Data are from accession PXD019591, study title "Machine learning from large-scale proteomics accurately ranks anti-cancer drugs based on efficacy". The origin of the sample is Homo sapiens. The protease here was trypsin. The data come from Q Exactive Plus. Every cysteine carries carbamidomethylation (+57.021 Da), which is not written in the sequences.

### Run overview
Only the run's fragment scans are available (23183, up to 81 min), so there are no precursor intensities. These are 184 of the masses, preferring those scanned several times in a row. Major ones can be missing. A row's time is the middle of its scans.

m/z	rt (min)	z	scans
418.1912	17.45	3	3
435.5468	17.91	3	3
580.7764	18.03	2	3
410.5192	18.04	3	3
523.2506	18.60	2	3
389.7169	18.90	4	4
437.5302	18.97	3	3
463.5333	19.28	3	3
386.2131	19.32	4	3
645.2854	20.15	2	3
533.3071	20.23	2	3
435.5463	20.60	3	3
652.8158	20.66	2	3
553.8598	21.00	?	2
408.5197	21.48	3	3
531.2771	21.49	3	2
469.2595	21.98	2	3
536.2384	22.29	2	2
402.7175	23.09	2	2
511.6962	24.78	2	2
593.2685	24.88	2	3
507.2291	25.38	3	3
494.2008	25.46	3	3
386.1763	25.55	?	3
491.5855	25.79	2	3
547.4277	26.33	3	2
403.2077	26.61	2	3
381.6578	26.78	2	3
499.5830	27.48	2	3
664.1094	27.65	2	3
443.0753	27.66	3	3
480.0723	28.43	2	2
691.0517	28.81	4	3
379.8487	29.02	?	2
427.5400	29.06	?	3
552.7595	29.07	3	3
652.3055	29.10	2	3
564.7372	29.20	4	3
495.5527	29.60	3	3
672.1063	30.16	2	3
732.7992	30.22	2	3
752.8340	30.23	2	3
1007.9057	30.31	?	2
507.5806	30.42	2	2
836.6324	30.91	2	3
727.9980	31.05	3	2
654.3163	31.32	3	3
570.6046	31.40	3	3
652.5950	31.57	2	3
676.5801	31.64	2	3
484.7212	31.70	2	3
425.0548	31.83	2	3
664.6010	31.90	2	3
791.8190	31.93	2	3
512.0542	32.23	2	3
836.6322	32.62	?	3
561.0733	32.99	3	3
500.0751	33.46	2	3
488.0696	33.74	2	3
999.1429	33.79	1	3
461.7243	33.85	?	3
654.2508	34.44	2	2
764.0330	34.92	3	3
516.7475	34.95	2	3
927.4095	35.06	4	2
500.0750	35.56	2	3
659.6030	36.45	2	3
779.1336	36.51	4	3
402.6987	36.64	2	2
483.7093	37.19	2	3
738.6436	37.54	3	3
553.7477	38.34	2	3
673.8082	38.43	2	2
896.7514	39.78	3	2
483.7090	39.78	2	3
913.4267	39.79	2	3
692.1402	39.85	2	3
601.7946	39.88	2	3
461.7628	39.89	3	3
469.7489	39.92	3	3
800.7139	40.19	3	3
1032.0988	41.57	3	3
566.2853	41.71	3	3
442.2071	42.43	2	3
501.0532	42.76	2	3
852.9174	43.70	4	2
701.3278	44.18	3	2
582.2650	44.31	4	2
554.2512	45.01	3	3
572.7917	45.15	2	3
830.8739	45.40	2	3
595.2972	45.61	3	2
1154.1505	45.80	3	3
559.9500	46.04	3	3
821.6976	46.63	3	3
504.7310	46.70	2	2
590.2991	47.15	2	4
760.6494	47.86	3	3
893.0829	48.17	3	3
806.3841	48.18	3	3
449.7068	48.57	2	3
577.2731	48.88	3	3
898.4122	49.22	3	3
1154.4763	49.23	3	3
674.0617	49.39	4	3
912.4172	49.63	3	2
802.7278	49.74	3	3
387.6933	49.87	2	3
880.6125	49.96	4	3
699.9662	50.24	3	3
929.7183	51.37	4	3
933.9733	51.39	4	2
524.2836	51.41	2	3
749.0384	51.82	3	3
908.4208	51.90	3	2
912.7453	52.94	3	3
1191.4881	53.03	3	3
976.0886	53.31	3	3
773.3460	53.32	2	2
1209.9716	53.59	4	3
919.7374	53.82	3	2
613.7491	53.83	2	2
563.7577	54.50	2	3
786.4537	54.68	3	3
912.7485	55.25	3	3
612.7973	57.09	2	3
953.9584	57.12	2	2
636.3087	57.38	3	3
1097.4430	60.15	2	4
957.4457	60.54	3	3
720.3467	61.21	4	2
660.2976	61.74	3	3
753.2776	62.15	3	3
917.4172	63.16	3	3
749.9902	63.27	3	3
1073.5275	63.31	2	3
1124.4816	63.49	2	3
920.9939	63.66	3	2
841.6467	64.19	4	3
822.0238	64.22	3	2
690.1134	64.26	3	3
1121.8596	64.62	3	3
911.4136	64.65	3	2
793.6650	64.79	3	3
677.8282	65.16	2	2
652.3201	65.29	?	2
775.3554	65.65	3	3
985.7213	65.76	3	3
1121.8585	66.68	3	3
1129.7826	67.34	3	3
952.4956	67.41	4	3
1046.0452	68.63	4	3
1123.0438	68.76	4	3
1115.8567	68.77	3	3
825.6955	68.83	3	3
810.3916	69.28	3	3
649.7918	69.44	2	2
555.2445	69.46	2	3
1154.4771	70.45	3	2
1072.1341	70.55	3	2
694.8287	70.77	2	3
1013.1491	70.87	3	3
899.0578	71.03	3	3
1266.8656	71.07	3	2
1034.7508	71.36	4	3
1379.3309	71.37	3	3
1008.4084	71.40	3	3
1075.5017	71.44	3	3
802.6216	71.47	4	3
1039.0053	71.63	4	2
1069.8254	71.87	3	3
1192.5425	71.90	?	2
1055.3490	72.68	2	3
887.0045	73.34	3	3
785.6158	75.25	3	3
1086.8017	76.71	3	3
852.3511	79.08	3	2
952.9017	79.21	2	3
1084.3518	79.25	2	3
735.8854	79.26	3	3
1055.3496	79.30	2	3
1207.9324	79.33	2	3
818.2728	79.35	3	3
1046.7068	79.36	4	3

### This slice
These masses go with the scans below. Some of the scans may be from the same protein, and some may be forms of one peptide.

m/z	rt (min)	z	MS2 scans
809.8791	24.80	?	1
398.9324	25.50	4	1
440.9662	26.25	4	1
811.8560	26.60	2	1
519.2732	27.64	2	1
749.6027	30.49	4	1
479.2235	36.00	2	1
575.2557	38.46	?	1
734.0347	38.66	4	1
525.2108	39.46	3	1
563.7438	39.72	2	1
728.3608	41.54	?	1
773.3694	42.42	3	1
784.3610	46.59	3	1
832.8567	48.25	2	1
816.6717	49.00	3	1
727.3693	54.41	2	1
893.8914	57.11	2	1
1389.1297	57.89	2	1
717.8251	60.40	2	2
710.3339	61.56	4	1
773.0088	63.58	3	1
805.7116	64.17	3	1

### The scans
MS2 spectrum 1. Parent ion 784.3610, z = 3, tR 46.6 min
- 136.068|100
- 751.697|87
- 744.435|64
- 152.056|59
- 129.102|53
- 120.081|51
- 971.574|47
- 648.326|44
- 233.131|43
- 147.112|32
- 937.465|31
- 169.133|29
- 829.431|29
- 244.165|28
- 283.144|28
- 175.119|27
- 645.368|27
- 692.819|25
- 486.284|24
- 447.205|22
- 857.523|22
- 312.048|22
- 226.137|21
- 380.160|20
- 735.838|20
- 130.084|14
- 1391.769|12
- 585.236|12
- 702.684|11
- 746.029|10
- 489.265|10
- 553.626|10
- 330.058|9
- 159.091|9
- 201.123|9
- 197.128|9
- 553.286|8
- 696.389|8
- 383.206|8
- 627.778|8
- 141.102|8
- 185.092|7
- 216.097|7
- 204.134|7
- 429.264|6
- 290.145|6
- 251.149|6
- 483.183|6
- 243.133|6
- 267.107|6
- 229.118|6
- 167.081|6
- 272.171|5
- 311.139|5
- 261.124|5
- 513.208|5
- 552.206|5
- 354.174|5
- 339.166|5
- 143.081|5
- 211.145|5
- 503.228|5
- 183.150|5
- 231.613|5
Peptide: FYS[Phospho]SEHEYSGLNIVRPSTGK (prob. 0.95)
Assigned peaks: 120.081 (imm. F) | 129.102 (y1-H2O) | 130.084 (y1-NH3) | 147.112 (y1) | 167.081 (internal-PS-H2O) | 185.092 (internal-PS) | 204.134 (y2) | 267.107 (internal-EH) | 283.144 (a2) | 311.139 (b2) | 380.160 (b3-H3PO4) | 429.264 (y8(2+)) | 483.183 (internal-SEHE) | 486.284 (y9(2+)) | 489.265 (y5) | 513.208 (b8-H3PO4(2+)) | 585.236 (b10-H3PO4(2+)) | 645.368 (y6) | 696.389 (y13(2+)) | 744.435 (y7) | 751.697 (prec-H3PO4(3+)) | 829.431 (y15(2+)) | 857.523 (y8) | 937.465 (y17(2+)) | 971.574 (y9) | 1391.769 (y13)

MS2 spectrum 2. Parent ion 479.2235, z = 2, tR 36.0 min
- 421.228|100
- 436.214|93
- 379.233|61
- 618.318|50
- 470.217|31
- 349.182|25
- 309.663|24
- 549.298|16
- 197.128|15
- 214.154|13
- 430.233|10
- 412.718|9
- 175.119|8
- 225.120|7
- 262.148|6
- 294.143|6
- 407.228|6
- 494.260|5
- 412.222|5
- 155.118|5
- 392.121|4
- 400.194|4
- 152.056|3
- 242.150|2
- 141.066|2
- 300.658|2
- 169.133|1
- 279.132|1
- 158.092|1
Peptide: QLS[Phospho]LSSSR (prob. 0.99)
Assigned peaks: 158.092 (y1-NH3) | 175.119 (y1) | 214.154 (a2) | 225.120 (b2-NH3) | 242.150 (b2) | 262.148 (y2) | 309.663 (y6-H3PO4(2+)) | 349.182 (y3) | 392.121 (b3-NH3) | 430.233 (prec-H3PO4(2+)) | 436.214 (y4) | 470.217 (prec-H2O(2+)) | 549.298 (y5) | 618.318 (y6-H3PO4)

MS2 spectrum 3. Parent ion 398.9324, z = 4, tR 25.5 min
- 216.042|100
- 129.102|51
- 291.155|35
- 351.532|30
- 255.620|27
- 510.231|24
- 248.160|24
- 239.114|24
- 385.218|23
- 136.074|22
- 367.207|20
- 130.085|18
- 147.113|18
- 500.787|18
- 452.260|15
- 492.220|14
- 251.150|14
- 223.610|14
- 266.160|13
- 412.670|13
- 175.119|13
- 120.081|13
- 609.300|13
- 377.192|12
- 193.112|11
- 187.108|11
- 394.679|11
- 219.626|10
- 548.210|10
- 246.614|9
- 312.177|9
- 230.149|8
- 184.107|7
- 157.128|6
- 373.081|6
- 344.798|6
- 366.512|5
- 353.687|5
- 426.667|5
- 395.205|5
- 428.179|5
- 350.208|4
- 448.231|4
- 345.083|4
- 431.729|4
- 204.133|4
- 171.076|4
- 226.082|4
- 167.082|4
Peptide: HKEDVY[Phospho]ENLHTK (prob. 0.99)
Assigned peaks: 129.102 (y1-H2O) | 130.085 (y1-NH3) | 136.074 (imm. Y) | 147.113 (y1) | 184.107 (y3-H2O(2+)) | 193.112 (y3(2+)) | 216.042 (imm. Y(ph)) | 230.149 (y2-H2O) | 239.114 (internal-HT) | 246.614 (b4-H2O(2+)) | 248.160 (y2) | 251.150 (internal-LH) | 255.620 (b4(2+)) | 266.160 (b2) | 345.083 (internal-Y[Phospho]E-CO) | 367.207 (a3) | 373.081 (internal-Y[Phospho]E) | 377.192 (b3-H2O) | 385.218 (y3) | 394.679 (prec-NH3(4+)) | 395.205 (b3) | 426.667 (b6(2+)) | 492.220 (b4-H2O) | 510.231 (b4) | 548.210 (b8(2+)) | 609.300 (b5)

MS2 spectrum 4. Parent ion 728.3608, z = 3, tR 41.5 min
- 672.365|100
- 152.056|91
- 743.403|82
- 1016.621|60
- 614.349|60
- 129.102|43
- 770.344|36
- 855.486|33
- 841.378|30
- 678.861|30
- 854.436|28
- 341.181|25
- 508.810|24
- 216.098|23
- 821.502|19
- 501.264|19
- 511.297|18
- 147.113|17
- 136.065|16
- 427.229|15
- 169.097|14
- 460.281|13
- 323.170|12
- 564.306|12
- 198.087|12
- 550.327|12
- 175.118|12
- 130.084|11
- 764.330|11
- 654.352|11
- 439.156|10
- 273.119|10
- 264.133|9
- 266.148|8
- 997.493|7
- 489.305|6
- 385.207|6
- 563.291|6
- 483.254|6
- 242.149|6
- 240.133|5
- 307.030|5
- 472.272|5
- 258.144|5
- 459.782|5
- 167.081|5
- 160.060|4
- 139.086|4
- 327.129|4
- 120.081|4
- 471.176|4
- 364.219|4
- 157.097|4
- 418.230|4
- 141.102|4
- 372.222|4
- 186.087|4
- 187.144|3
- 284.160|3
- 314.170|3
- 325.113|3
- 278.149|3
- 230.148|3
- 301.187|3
Peptide: KTAAELLQSQGSQAGGS[Phospho]QTLK (prob. 0.98)
Assigned peaks: 129.102 (y1-H2O) | 130.084 (y1-NH3) | 147.113 (y1) | 186.087 (internal-QG) | 198.087 (internal-QS-H2O) | 216.098 (internal-QS) | 230.148 (b2) | 242.149 (internal-LQ) | 273.119 (internal-SQG) | 284.160 (b3-NH3) | 301.187 (b3) | 314.170 (internal-AEL) | 364.219 (b7(2+)) | 372.222 (b4) | 385.207 (internal-AAEL) | 472.272 (y4-NH3) | 483.254 (b5-H2O) | 489.305 (y4) | 501.264 (b5) | 564.306 (b11(2+)) | 614.349 (b6) | 672.365 (y7-H3PO4) | 743.403 (y8-H3PO4) | 770.344 (y7) | 841.378 (y8) | 855.486 (b8)

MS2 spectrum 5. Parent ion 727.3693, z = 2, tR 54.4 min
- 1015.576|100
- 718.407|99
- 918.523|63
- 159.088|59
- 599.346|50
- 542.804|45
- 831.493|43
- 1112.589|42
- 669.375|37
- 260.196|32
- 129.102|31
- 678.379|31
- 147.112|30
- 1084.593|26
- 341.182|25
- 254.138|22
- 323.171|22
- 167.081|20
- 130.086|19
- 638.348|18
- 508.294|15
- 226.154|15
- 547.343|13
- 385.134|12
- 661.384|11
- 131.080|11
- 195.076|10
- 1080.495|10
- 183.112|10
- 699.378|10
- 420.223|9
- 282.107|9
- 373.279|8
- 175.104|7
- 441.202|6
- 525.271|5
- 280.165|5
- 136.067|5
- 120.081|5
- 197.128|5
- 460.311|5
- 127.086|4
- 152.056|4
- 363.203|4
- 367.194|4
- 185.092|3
Peptide: GTLS[Phospho]PSLGNSSILK (prob. 0.99)
Assigned peaks: 129.102 (y1-H2O) | 130.086 (y1-NH3) | 131.080 (a2) | 147.112 (y1) | 167.081 (internal-PS-H2O) | 185.092 (internal-PS) | 260.196 (y2) | 341.182 (b4-H3PO4) | 373.279 (y3) | 460.311 (y4) | 508.294 (y10(2+)) | 542.804 (y11-H3PO4(2+)) | 547.343 (y5) | 599.346 (y12-H3PO4(2+)) | 638.348 (b7-H3PO4) | 661.384 (y6) | 678.379 (prec-H3PO4(2+)) | 718.407 (y7) | 831.493 (y8) | 918.523 (y9) | 1015.576 (y10) | 1084.593 (y11-H3PO4)

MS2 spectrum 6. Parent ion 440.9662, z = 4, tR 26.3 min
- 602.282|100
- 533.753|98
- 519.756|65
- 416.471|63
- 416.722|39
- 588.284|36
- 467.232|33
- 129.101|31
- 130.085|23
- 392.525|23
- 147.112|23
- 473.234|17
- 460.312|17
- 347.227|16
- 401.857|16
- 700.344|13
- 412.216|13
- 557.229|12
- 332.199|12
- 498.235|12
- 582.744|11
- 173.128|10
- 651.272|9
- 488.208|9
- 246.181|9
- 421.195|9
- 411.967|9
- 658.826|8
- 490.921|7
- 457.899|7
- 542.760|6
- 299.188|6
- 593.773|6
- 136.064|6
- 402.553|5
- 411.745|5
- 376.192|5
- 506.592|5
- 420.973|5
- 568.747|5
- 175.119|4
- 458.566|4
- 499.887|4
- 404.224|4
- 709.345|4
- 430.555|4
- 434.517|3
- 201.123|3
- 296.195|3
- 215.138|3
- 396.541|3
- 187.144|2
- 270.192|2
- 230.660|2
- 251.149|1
Peptide: SREDS[Phospho]QRPGAHLTVK (prob. 0.95)
Assigned peaks: 129.101 (y1-H2O) | 130.085 (y1-NH3) | 147.112 (y1) | 173.128 (internal-TV-CO) | 187.144 (internal-LT-CO) | 201.123 (internal-TV) | 215.138 (internal-LT) | 230.660 (y4(2+)) | 246.181 (y2) | 251.149 (internal-HL) | 299.188 (y5(2+)) | 347.227 (y3) | 411.745 (y8(2+)) | 416.471 (prec-H3PO4(4+)) | 416.722 (prec-H3PO4(4+) isotope) | 421.195 (b7-H3PO4(2+)) | 434.517 (b11(3+)) | 460.312 (y4) | 488.208 (b4) | 498.235 (b9-H3PO4(2+)) | 533.753 (b10-H3PO4(2+)) | 557.229 (b5-H3PO4) | 582.744 (b10(2+)) | 602.282 (b11-H3PO4(2+)) | 651.272 (b11(2+)) | 658.826 (b12-H3PO4(2+)) | 709.345 (b13-H3PO4(2+))

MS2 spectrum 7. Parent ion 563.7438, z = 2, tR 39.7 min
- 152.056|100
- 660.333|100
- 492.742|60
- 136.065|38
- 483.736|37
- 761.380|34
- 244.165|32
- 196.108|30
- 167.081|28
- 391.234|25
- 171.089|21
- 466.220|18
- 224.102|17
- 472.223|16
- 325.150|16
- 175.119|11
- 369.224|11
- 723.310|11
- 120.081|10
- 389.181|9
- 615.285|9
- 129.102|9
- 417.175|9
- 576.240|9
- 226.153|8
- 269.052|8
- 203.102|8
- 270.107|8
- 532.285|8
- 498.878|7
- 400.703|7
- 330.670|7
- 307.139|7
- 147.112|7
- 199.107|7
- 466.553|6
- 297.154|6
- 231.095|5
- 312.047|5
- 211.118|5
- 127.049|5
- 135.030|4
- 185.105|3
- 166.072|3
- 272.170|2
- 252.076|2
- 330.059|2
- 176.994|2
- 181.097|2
Peptide: TS[Phospho]PTPGDFPK (prob. 0.80); T[Phospho]SPTPGDFPK (prob. 0.20)
The peaks do not settle the modification site.
Assigned peaks under the best match: 120.081 (imm. F) | 129.102 (y1-H2O) | 147.112 (y1) | 226.153 (y2-H2O) | 244.165 (y2) | 269.052 (b2) | 270.107 (internal-PGD) | 330.670 (y6(2+)) | 391.234 (y3) | 417.175 (internal-PGDF) | 660.333 (y6) | 761.380 (y7)

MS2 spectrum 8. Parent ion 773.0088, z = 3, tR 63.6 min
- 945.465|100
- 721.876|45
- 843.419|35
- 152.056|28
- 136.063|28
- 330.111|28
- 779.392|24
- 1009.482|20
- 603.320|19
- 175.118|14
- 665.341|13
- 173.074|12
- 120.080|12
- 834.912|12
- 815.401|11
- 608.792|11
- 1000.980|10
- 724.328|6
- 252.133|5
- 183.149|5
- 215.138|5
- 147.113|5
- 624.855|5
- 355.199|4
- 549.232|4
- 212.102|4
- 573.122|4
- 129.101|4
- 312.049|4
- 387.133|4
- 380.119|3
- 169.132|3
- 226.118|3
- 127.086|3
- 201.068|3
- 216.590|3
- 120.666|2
Peptide: S[Phospho]MEGFQDLLNMRPDQSNVR (prob. 0.99)
Assigned peaks: 120.080 (imm. F) | 175.118 (y1) | 201.068 (b2-H3PO4) | 330.111 (b3-H3PO4) | 387.133 (b4-H3PO4) | 603.320 (y5) | 608.792 (y10(2+)) | 665.341 (y11(2+)) | 721.876 (y12(2+)) | 779.392 (y13(2+)) | 815.401 (y7) | 834.912 (y14-NH3(2+)) | 843.419 (y14(2+)) | 945.465 (y16(2+)) | 1000.980 (y17-H2O(2+))

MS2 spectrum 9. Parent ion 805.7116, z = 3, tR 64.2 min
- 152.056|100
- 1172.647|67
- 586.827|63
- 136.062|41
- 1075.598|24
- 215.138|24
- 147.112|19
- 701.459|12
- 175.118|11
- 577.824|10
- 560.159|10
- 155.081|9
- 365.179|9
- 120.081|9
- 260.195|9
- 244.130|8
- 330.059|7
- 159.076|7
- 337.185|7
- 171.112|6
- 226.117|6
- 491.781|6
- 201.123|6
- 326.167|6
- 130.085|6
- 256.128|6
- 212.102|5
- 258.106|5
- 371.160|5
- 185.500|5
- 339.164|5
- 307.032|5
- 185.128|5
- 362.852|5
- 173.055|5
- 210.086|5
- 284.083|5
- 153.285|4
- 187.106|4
Peptide: STSDGS[Phospho]PVMAVMPGTTDTIQVLK (prob. 0.40); S[Phospho]TSDGSPVMAVMPGTTDTIQVLK (prob. 0.10); STS[Phospho]DGSPVMAVMPGTTDTIQVLK (prob. 0.05); something else (prob. 0.45)
The peaks do not settle the modification site.
Assigned peaks under the best match: 130.085 (y1-NH3) | 147.112 (y1) | 256.128 (internal-PGT) | 258.106 (b3-H2O) | 260.195 (y2) | 577.824 (y11-H2O(2+)) | 586.827 (y11(2+)) | 701.459 (y6) | 1075.598 (y10) | 1172.647 (y11)

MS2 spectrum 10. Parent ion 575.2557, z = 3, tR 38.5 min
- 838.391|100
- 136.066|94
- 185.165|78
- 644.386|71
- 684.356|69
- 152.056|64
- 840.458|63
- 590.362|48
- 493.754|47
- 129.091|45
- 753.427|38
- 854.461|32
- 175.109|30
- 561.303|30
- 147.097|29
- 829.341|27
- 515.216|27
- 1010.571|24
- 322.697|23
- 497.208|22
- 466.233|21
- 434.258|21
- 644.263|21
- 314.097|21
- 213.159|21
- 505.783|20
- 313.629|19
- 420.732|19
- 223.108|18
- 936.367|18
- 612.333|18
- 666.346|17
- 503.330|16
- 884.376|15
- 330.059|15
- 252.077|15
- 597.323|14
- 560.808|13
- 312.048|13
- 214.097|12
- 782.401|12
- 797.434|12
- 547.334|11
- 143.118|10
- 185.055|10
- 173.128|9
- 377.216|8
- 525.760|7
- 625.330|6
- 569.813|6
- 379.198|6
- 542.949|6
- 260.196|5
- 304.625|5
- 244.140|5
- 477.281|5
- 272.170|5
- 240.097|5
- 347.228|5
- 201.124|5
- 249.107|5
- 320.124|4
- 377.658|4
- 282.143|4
Peptide: no reliable match

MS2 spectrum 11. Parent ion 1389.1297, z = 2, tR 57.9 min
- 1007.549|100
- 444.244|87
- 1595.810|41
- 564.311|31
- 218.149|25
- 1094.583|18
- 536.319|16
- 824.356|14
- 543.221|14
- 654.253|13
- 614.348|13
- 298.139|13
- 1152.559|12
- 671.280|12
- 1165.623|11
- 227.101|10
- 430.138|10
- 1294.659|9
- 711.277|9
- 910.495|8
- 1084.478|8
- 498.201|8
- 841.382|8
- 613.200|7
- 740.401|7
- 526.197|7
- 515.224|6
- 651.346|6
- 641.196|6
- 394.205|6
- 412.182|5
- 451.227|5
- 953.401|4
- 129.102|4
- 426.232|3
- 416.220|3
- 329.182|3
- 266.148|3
Peptide: MDS[Phospho]NIQGIENPGFEASPPAQGIPEAK (prob. 0.99)
Assigned peaks: 129.102 (y1-H2O) | 218.149 (y2) | 227.101 (internal-PE) | 266.148 (internal-PPA) | 298.139 (internal-PEA) | 329.182 (y3-H2O) | 394.205 (internal-PPAQ) | 426.232 (y4-H2O) | 430.138 (b4-H3PO4) | 444.244 (y4) | 451.227 (internal-PPAQG) | 543.221 (b5-H3PO4) | 564.311 (internal-PPAQGI) | 613.200 (a5) | 614.348 (y6) | 641.196 (b5) | 671.280 (b6-H3PO4) | 841.382 (b8-H3PO4) | 910.495 (y9) | 1007.549 (y10) | 1084.478 (b10-H3PO4) | 1094.583 (y11) | 1165.623 (y12) | 1294.659 (y13) | 1595.810 (y16)

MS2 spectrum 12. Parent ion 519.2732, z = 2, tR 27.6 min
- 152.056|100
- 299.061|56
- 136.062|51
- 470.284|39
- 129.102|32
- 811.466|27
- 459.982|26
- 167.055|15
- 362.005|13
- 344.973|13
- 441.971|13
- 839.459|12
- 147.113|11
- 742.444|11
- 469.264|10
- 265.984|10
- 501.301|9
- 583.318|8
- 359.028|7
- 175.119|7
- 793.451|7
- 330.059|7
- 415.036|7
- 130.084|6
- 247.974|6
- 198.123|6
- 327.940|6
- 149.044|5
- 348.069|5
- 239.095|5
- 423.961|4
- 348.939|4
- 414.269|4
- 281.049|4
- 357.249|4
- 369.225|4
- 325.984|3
Peptide: KS[Phospho]IQSGPLK (prob. 0.99)
Assigned peaks: 129.102 (y1-H2O) | 147.113 (y1) | 198.123 (b2-H3PO4) | 357.249 (y3) | 414.269 (y4) | 470.284 (prec-H3PO4(2+)) | 501.301 (y5) | 583.318 (b6-H3PO4) | 742.444 (y7) | 793.451 (b8-H3PO4) | 811.466 (y8-H3PO4)

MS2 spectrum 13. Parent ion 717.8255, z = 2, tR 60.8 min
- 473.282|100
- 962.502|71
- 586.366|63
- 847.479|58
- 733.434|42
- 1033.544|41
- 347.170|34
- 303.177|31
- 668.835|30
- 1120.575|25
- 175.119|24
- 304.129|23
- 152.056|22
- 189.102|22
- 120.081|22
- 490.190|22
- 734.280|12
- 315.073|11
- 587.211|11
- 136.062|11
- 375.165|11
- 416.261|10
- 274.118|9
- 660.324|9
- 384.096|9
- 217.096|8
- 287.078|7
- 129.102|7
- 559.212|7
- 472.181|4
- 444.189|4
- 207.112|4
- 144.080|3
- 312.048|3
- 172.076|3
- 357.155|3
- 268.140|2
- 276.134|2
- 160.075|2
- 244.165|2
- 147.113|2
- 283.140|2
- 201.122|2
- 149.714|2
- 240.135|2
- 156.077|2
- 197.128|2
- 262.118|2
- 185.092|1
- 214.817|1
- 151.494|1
Peptide: S[Phospho]FSADNFIGIQR (prob. 0.99)
Assigned peaks: 120.081 (imm. F) | 175.119 (y1) | 217.096 (b2-H3PO4) | 262.118 (internal-NF) | 287.078 (a2) | 303.177 (y2) | 304.129 (b3-H3PO4) | 315.073 (b2) | 375.165 (b4-H3PO4) | 384.096 (b3-H2O) | 416.261 (y3) | 473.282 (y4) | 490.190 (b5-H3PO4) | 586.366 (y5) | 668.835 (prec-H3PO4(2+)) | 733.434 (y6) | 847.479 (y7) | 962.502 (y8) | 1033.544 (y9) | 1120.575 (y10)

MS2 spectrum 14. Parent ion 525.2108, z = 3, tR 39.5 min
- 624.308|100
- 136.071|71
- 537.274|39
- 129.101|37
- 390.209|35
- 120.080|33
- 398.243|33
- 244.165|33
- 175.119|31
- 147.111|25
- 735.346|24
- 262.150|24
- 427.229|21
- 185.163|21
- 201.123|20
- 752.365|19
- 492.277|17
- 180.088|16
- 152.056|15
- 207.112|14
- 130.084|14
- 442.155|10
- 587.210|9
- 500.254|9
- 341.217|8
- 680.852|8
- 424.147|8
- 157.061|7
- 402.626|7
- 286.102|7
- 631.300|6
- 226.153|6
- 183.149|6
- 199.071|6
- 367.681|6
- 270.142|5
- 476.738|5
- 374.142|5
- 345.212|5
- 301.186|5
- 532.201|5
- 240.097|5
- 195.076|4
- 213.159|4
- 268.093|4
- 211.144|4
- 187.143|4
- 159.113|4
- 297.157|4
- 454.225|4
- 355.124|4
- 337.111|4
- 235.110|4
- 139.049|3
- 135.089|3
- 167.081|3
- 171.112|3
Peptide: S[Phospho]SSESYTQSFQSR (prob. 0.35); SS[Phospho]SESYTQSFQSR (prob. 0.25); SSSES[Phospho]YTQSFQSR (prob. 0.20); SSS[Phospho]ESYTQSFQSR (prob. 0.10)
The peaks do not settle the modification site.
Assigned peaks under the best match: 120.080 (imm. F) | 157.061 (b2-H3PO4) | 175.119 (y1) | 262.150 (y2) | 367.681 (y6-H2O(2+)) | 390.209 (y3) | 537.274 (y4) | 624.308 (y5) | 735.346 (y6-NH3) | 752.365 (y6)

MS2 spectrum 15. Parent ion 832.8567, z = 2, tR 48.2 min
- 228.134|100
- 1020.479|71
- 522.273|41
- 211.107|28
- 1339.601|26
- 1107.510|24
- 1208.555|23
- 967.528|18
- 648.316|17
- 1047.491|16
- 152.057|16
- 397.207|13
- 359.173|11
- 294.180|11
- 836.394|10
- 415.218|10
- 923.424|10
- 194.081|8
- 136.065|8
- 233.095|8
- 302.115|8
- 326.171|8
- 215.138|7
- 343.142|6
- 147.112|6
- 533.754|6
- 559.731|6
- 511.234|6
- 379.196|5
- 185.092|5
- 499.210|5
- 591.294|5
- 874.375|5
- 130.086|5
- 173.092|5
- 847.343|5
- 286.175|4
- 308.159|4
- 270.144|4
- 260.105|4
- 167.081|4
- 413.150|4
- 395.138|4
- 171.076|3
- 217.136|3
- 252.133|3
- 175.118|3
Peptide: VQMTSPSSTGS[Phospho]PMFK (prob. 0.99)
Assigned peaks: 130.086 (y1-NH3) | 147.112 (y1) | 167.081 (internal-SP-H2O) | 185.092 (internal-SP) | 211.107 (b2-NH3) | 228.134 (b2) | 233.095 (internal-MT) | 260.105 (internal-QM) | 294.180 (y2) | 359.173 (b3) | 522.273 (y4) | 559.731 (y10(2+)) | 591.294 (y5-H3PO4) | 648.316 (y6-H3PO4) | 836.394 (y8-H3PO4) | 847.343 (y7) | 923.424 (y9-H3PO4) | 1020.479 (y10-H3PO4) | 1107.510 (y11-H3PO4) | 1208.555 (y12-H3PO4) | 1339.601 (y13-H3PO4)

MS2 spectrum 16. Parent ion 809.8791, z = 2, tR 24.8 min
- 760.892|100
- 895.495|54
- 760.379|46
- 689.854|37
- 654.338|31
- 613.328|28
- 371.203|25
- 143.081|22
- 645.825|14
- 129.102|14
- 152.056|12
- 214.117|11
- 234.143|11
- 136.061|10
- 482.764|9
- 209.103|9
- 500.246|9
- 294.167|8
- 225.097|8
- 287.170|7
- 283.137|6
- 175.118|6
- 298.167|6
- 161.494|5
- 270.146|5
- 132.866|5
Peptide: AAATGNAS[Phospho]PGKLEHSK (prob. 0.95)
Assigned peaks: 129.102 (y1-H2O) | 143.081 (b2) | 214.117 (b3) | 225.097 (internal-HS) | 234.143 (y2) | 371.203 (y3) | 482.764 (y9-H3PO4(2+)) | 500.246 (y4) | 613.328 (y5) | 654.338 (y13-H3PO4(2+)) | 689.854 (y14-H3PO4(2+)) | 760.892 (prec-H3PO4(2+)) | 895.495 (y8)

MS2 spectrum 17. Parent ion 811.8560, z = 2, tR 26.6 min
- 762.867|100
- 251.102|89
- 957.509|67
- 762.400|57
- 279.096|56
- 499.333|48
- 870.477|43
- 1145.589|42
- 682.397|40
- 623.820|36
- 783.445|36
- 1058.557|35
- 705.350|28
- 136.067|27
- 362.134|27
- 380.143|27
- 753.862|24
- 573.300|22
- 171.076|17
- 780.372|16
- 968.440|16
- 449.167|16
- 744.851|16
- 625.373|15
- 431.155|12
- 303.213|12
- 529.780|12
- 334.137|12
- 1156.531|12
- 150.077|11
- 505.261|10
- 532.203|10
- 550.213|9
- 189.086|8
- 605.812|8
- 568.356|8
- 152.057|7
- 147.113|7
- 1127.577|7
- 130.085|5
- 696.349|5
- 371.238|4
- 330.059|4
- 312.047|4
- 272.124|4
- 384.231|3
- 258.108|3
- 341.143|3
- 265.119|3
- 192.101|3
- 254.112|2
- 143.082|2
Peptide: DYTSTSSTGGS[Phospho]PVRK (prob. 0.99)
Assigned peaks: 130.085 (y1-NH3) | 147.113 (y1) | 171.076 (internal-TS-H2O) | 189.086 (internal-TS) | 251.102 (a2) | 265.119 (internal-YT) | 279.096 (b2) | 303.213 (y2) | 362.134 (b3-H2O) | 380.143 (b3) | 449.167 (b4-H2O) | 499.333 (y4) | 529.780 (y11-H3PO4(2+)) | 550.213 (b5-H2O) | 568.356 (y5-H3PO4) | 573.300 (y12-H3PO4(2+)) | 623.820 (y13-H3PO4(2+)) | 625.373 (y6-H3PO4) | 682.397 (y7-H3PO4) | 762.867 (prec-H3PO4(2+)) | 780.372 (y7) | 783.445 (y8-H3PO4) | 870.477 (y9-H3PO4) | 957.509 (y10-H3PO4) | 1058.557 (y11-H3PO4) | 1145.589 (y12-H3PO4) | 1156.531 (y11)

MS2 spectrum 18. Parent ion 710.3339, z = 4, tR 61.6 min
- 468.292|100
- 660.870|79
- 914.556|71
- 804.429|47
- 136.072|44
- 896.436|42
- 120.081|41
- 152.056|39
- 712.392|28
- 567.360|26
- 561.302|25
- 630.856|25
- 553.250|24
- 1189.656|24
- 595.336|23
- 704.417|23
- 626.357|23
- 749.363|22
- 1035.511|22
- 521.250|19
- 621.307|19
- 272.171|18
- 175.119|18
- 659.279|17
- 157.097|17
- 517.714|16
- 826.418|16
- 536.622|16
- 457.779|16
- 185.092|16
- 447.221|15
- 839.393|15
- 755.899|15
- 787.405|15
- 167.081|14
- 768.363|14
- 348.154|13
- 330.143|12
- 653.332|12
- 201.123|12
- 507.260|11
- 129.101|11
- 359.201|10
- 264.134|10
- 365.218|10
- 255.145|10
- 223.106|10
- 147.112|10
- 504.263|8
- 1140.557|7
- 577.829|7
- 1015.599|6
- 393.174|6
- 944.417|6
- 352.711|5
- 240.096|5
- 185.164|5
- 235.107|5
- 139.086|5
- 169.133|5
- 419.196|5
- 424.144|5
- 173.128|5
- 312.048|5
Peptide: ISYT[Phospho]PPES[Phospho]PVPSYASSTPLHVPVPR (prob. 0.95)
Assigned peaks: 157.097 (internal-PS-CO) | 167.081 (internal-PS-H2O) | 173.128 (a2) | 175.119 (y1) | 185.092 (internal-PS) | 201.123 (b2) | 235.107 (internal-YA) | 255.145 (y2-NH3) | 272.171 (y2) | 330.143 (internal-PSY-H2O) | 348.154 (internal-PSY) | 352.711 (y6(2+)) | 447.221 (b4-H3PO4) | 457.779 (y8(2+)) | 468.292 (y4) | 504.263 (y14(3+)) | 536.622 (y15(3+)) | 567.360 (y5) | 595.336 (y11(2+)) | 630.856 (y12(2+)) | 704.417 (y6) | 712.392 (y13(2+)) | 755.899 (y14(2+)) | 804.429 (y15(2+)) | 914.556 (y8) | 1015.599 (y9) | 1189.656 (y11)

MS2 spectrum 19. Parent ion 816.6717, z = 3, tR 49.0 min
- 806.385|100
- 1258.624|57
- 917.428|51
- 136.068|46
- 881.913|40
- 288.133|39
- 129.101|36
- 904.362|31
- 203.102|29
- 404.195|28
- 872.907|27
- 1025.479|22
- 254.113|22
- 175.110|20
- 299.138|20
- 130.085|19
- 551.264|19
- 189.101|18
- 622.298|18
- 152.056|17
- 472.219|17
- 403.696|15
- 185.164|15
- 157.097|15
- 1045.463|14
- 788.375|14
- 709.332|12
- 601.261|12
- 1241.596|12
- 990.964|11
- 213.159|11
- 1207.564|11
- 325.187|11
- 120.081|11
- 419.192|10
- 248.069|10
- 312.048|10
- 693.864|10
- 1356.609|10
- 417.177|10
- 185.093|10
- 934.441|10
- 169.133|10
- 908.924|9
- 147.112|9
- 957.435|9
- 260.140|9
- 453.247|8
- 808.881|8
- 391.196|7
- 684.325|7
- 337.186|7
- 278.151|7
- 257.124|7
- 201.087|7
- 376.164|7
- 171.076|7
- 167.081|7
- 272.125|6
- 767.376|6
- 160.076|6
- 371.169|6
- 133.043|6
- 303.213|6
Peptide: TTS[Phospho]FAESCKPVQQPSAFGS[Phospho]MK (prob. 0.90); TT[Phospho]SFAESCKPVQQPSAFGS[Phospho]MK (prob. 0.05)
The peaks do not settle the modification site.
Assigned peaks under the best match: 120.081 (imm. F) | 129.101 (y1-H2O) | 130.085 (y1-NH3) | 133.043 (imm. C(cam)) | 147.112 (y1) | 175.110 (a2) | 185.093 (b2-H2O) | 201.087 (internal-AE) | 203.102 (b2) | 248.069 (internal-SC) | 257.124 (internal-QQ) | 260.140 (y2-H2O) | 272.125 (b3-H3PO4) | 278.151 (y2) | 325.187 (internal-PVQ) | 376.164 (internal-SCK) | 403.696 (y8-H3PO4(2+)) | 404.195 (y4-H3PO4) | 419.192 (b4-H3PO4) | 453.247 (internal-PVQQ) | 551.264 (y5-H3PO4) | 622.298 (y6-H3PO4) | 693.864 (y13-H3PO4(2+)) | 709.332 (y7-H3PO4) | 806.385 (y8-H3PO4) | 881.913 (y16-H3PO4(2+)) | 904.362 (y8) | 917.428 (y17-H3PO4(2+)) | 934.441 (y9-H3PO4) | 990.964 (y18-H3PO4(2+)) | 1258.624 (y12-H3PO4) | 1356.609 (y12)

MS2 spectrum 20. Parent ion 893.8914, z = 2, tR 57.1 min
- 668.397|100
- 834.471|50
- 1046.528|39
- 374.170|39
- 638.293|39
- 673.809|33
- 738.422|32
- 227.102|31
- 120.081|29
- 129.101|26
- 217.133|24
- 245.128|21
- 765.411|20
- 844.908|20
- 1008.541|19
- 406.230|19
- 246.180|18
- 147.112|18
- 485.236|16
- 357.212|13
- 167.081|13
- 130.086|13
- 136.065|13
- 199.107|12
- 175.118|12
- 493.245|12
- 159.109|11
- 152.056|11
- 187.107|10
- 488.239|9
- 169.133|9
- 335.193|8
Peptide: FPEFCSSPS[Phospho]PPVEVK (prob. 0.95)
Assigned peaks: 120.081 (imm. F) | 129.101 (y1-H2O) | 130.086 (y1-NH3) | 147.112 (y1) | 199.107 (internal-PE-CO) | 217.133 (a2) | 227.102 (internal-PE) | 245.128 (b2) | 246.180 (y2) | 357.212 (y3-H2O) | 374.170 (b3) | 668.397 (y6) | 834.471 (y8-H3PO4) | 844.908 (prec-H3PO4(2+)) | 1008.541 (y10-H3PO4)

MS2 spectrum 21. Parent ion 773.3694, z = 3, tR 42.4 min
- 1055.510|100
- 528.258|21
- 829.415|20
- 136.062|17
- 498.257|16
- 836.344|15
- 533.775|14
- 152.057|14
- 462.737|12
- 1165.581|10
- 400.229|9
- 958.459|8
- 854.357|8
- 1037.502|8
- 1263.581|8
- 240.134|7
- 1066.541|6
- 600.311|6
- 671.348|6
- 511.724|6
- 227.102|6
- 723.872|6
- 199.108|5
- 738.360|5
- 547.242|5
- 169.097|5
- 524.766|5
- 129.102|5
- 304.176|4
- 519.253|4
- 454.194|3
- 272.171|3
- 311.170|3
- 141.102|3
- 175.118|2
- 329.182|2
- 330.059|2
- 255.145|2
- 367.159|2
Peptide: RFS[Phospho]QGPTPAAAVPEGTAAEGAPR (prob. 0.80); RFSQGPT[Phospho]PAAAVPEGTAAEGAPR (prob. 0.20)
The peaks do not settle the modification site.
Assigned peaks under the best match: 141.102 (internal-PA-CO) | 169.097 (internal-PA) | 175.118 (y1) | 199.108 (internal-PT) | 227.102 (internal-PE) | 240.134 (internal-PAA) | 255.145 (y2-NH3) | 272.171 (y2) | 304.176 (b2) | 311.170 (internal-PAAA) | 400.229 (y4) | 462.737 (b9-H3PO4(2+)) | 498.257 (b10-H3PO4(2+)) | 511.724 (b9(2+)) | 519.253 (y11-H2O(2+)) | 528.258 (y11(2+)) | 533.775 (b11-H3PO4(2+)) | 547.242 (b10(2+)) | 600.311 (y6) | 671.348 (y7) | 723.872 (y16-H2O(2+)) | 829.415 (y9) | 836.344 (b7-H2O) | 854.357 (b7) | 958.459 (y10) | 1037.502 (y11-H2O) | 1055.510 (y11) | 1066.541 (b11-H3PO4) | 1263.581 (b12)

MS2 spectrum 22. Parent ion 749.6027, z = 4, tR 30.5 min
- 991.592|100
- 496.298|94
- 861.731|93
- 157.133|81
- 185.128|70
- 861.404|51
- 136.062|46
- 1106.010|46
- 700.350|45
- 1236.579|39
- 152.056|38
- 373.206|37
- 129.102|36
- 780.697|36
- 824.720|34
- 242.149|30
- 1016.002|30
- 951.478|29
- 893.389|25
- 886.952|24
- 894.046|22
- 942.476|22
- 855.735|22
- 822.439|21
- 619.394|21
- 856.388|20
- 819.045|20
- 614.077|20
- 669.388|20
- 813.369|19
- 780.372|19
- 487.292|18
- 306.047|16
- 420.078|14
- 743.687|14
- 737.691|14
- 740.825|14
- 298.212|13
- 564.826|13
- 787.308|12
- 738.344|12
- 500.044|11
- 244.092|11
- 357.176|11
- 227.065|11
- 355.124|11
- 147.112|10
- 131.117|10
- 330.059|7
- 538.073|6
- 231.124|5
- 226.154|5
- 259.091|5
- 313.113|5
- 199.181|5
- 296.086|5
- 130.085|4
Peptide: ALIQDQS[Phospho]EEEEEEEKHPPKPAKPEK (prob. 0.99)
Assigned peaks: 129.102 (y1-H2O) | 130.085 (y1-NH3) | 147.112 (y1) | 157.133 (a2) | 185.128 (b2) | 226.154 (internal-PK) | 242.149 (y4-H2O(2+)) | 244.092 (internal-QD) | 259.091 (internal-EE) | 298.212 (b3) | 357.176 (internal-IQD) | 373.206 (y3) | 487.292 (y9-H2O(2+)) | 496.298 (y9(2+)) | 564.826 (y10(2+)) | 619.394 (internal-PPKPAK) | 669.388 (y6) | 819.045 (y20(3+)) | 822.439 (y14(2+)) | 886.952 (y15(2+)) | 942.476 (y16-H2O(2+)) | 951.478 (y16(2+)) | 991.592 (y9) | 1016.002 (y17(2+)) | 1236.579 (y21-H3PO4(2+))

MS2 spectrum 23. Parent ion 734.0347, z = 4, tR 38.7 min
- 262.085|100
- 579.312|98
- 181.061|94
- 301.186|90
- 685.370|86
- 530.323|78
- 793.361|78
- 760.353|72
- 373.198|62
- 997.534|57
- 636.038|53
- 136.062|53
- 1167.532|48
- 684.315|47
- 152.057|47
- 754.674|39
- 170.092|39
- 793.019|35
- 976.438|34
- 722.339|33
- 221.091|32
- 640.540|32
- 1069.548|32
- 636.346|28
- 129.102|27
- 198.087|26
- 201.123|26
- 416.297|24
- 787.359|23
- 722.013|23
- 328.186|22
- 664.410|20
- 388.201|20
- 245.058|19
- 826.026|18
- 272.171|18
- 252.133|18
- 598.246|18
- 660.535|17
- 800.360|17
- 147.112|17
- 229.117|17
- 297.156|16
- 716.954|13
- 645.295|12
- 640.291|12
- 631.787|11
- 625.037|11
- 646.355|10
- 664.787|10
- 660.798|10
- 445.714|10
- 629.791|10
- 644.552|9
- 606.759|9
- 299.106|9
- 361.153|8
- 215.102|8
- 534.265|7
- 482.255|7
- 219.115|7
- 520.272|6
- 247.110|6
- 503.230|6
Peptide: NM[Oxidation]VDLVNTHHLHS[Phospho]S[Phospho]S[Phospho]DDEDDRLK (prob. 0.30); NM[Oxidation]VDLVNT[Phospho]HHLHS[Phospho]S[Phospho]SDDEDDRLK (prob. 0.20); NM[Oxidation]VDLVNT[Phospho]HHLHS[Phospho]SS[Phospho]DDEDDRLK (prob. 0.20); NM[Oxidation]VDLVNT[Phospho]HHLHSS[Phospho]S[Phospho]DDEDDRLK (prob. 0.15); something else (prob. 0.15)
The peaks do not settle the modification site.
Assigned peaks under the best match: 129.102 (y1-H2O) | 147.112 (y1) | 198.087 (b2-CH4SO) | 245.058 (b2-NH3) | 262.085 (b2) | 297.156 (b3-CH4SO) | 361.153 (b3) | 388.201 (y6(2+)) | 416.297 (y3) | 445.714 (y7(2+)) | 503.230 (y8(2+)) | 646.355 (y5)

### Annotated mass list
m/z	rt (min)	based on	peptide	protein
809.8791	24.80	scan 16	AAATGNAS[Phospho]PGKLEHSK	KDM1B
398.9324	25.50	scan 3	HKEDVY[Phospho]ENLHTK	PTPN6
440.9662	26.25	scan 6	SREDS[Phospho]QRPGAHLTVK	HNRNPA1 (or a close relative)
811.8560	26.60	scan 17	DYTSTSSTGGS[Phospho]PVRK	RBBP6
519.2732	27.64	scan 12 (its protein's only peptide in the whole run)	KS[Phospho]IQSGPLK	IMMT (rests on one peptide)
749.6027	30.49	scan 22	ALIQDQS[Phospho]EEEEEEEKHPPKPAKPEK	ABCF1
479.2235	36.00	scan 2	QLS[Phospho]LSSSR	LIMD1
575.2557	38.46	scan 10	unassigned	-
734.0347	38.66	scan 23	NM[Oxidation]VDLVNTHHLHS[Phospho]S[Phospho]S[Phospho]DDEDDRLK (site uncertain)	PPP6R1
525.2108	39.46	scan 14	S[Phospho]SSESYTQSFQSR (site uncertain)	PI4K2A
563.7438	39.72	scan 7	TS[Phospho]PTPGDFPK (site uncertain)	TBC1D2B
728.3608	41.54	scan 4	KTAAELLQSQGSQAGGS[Phospho]QTLK	SEPTIN6
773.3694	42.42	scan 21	RFS[Phospho]QGPTPAAAVPEGTAAEGAPR (site uncertain)	DUS3L
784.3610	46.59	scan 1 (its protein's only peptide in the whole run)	FYS[Phospho]SEHEYSGLNIVRPSTGK	UBXN2B (rests on one peptide)
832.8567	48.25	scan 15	VQMTSPSSTGS[Phospho]PMFK	NUP153
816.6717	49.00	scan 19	TTS[Phospho]FAESCKPVQQPSAFGS[Phospho]MK (site uncertain)	GSK3B
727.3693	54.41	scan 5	GTLS[Phospho]PSLGNSSILK	NUP153
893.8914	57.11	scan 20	FPEFCSSPS[Phospho]PPVEVK	INTS3
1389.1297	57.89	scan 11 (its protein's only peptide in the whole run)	MDS[Phospho]NIQGIENPGFEASPPAQGIPEAK	VSIR (rests on one peptide)
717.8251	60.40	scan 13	S[Phospho]FSADNFIGIQR	CCNYL1
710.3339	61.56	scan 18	ISYT[Phospho]PPES[Phospho]PVPSYASSTPLHVPVPR	ETV6
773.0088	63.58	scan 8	S[Phospho]MEGFQDLLNMRPDQSNVR	SLC12A6
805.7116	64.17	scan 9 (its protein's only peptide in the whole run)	STSDGS[Phospho]PVMAVMPGTTDTIQVLK (only a guess)	DICER1, if the peptide is right (rests on one peptide)

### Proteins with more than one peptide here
- Scans 5 and 15: 2 peptides of Nuclear pore complex protein Nup153 (NUP153, P49790). These scans cover residues 237-250 and 512-526 of its 1475 residues.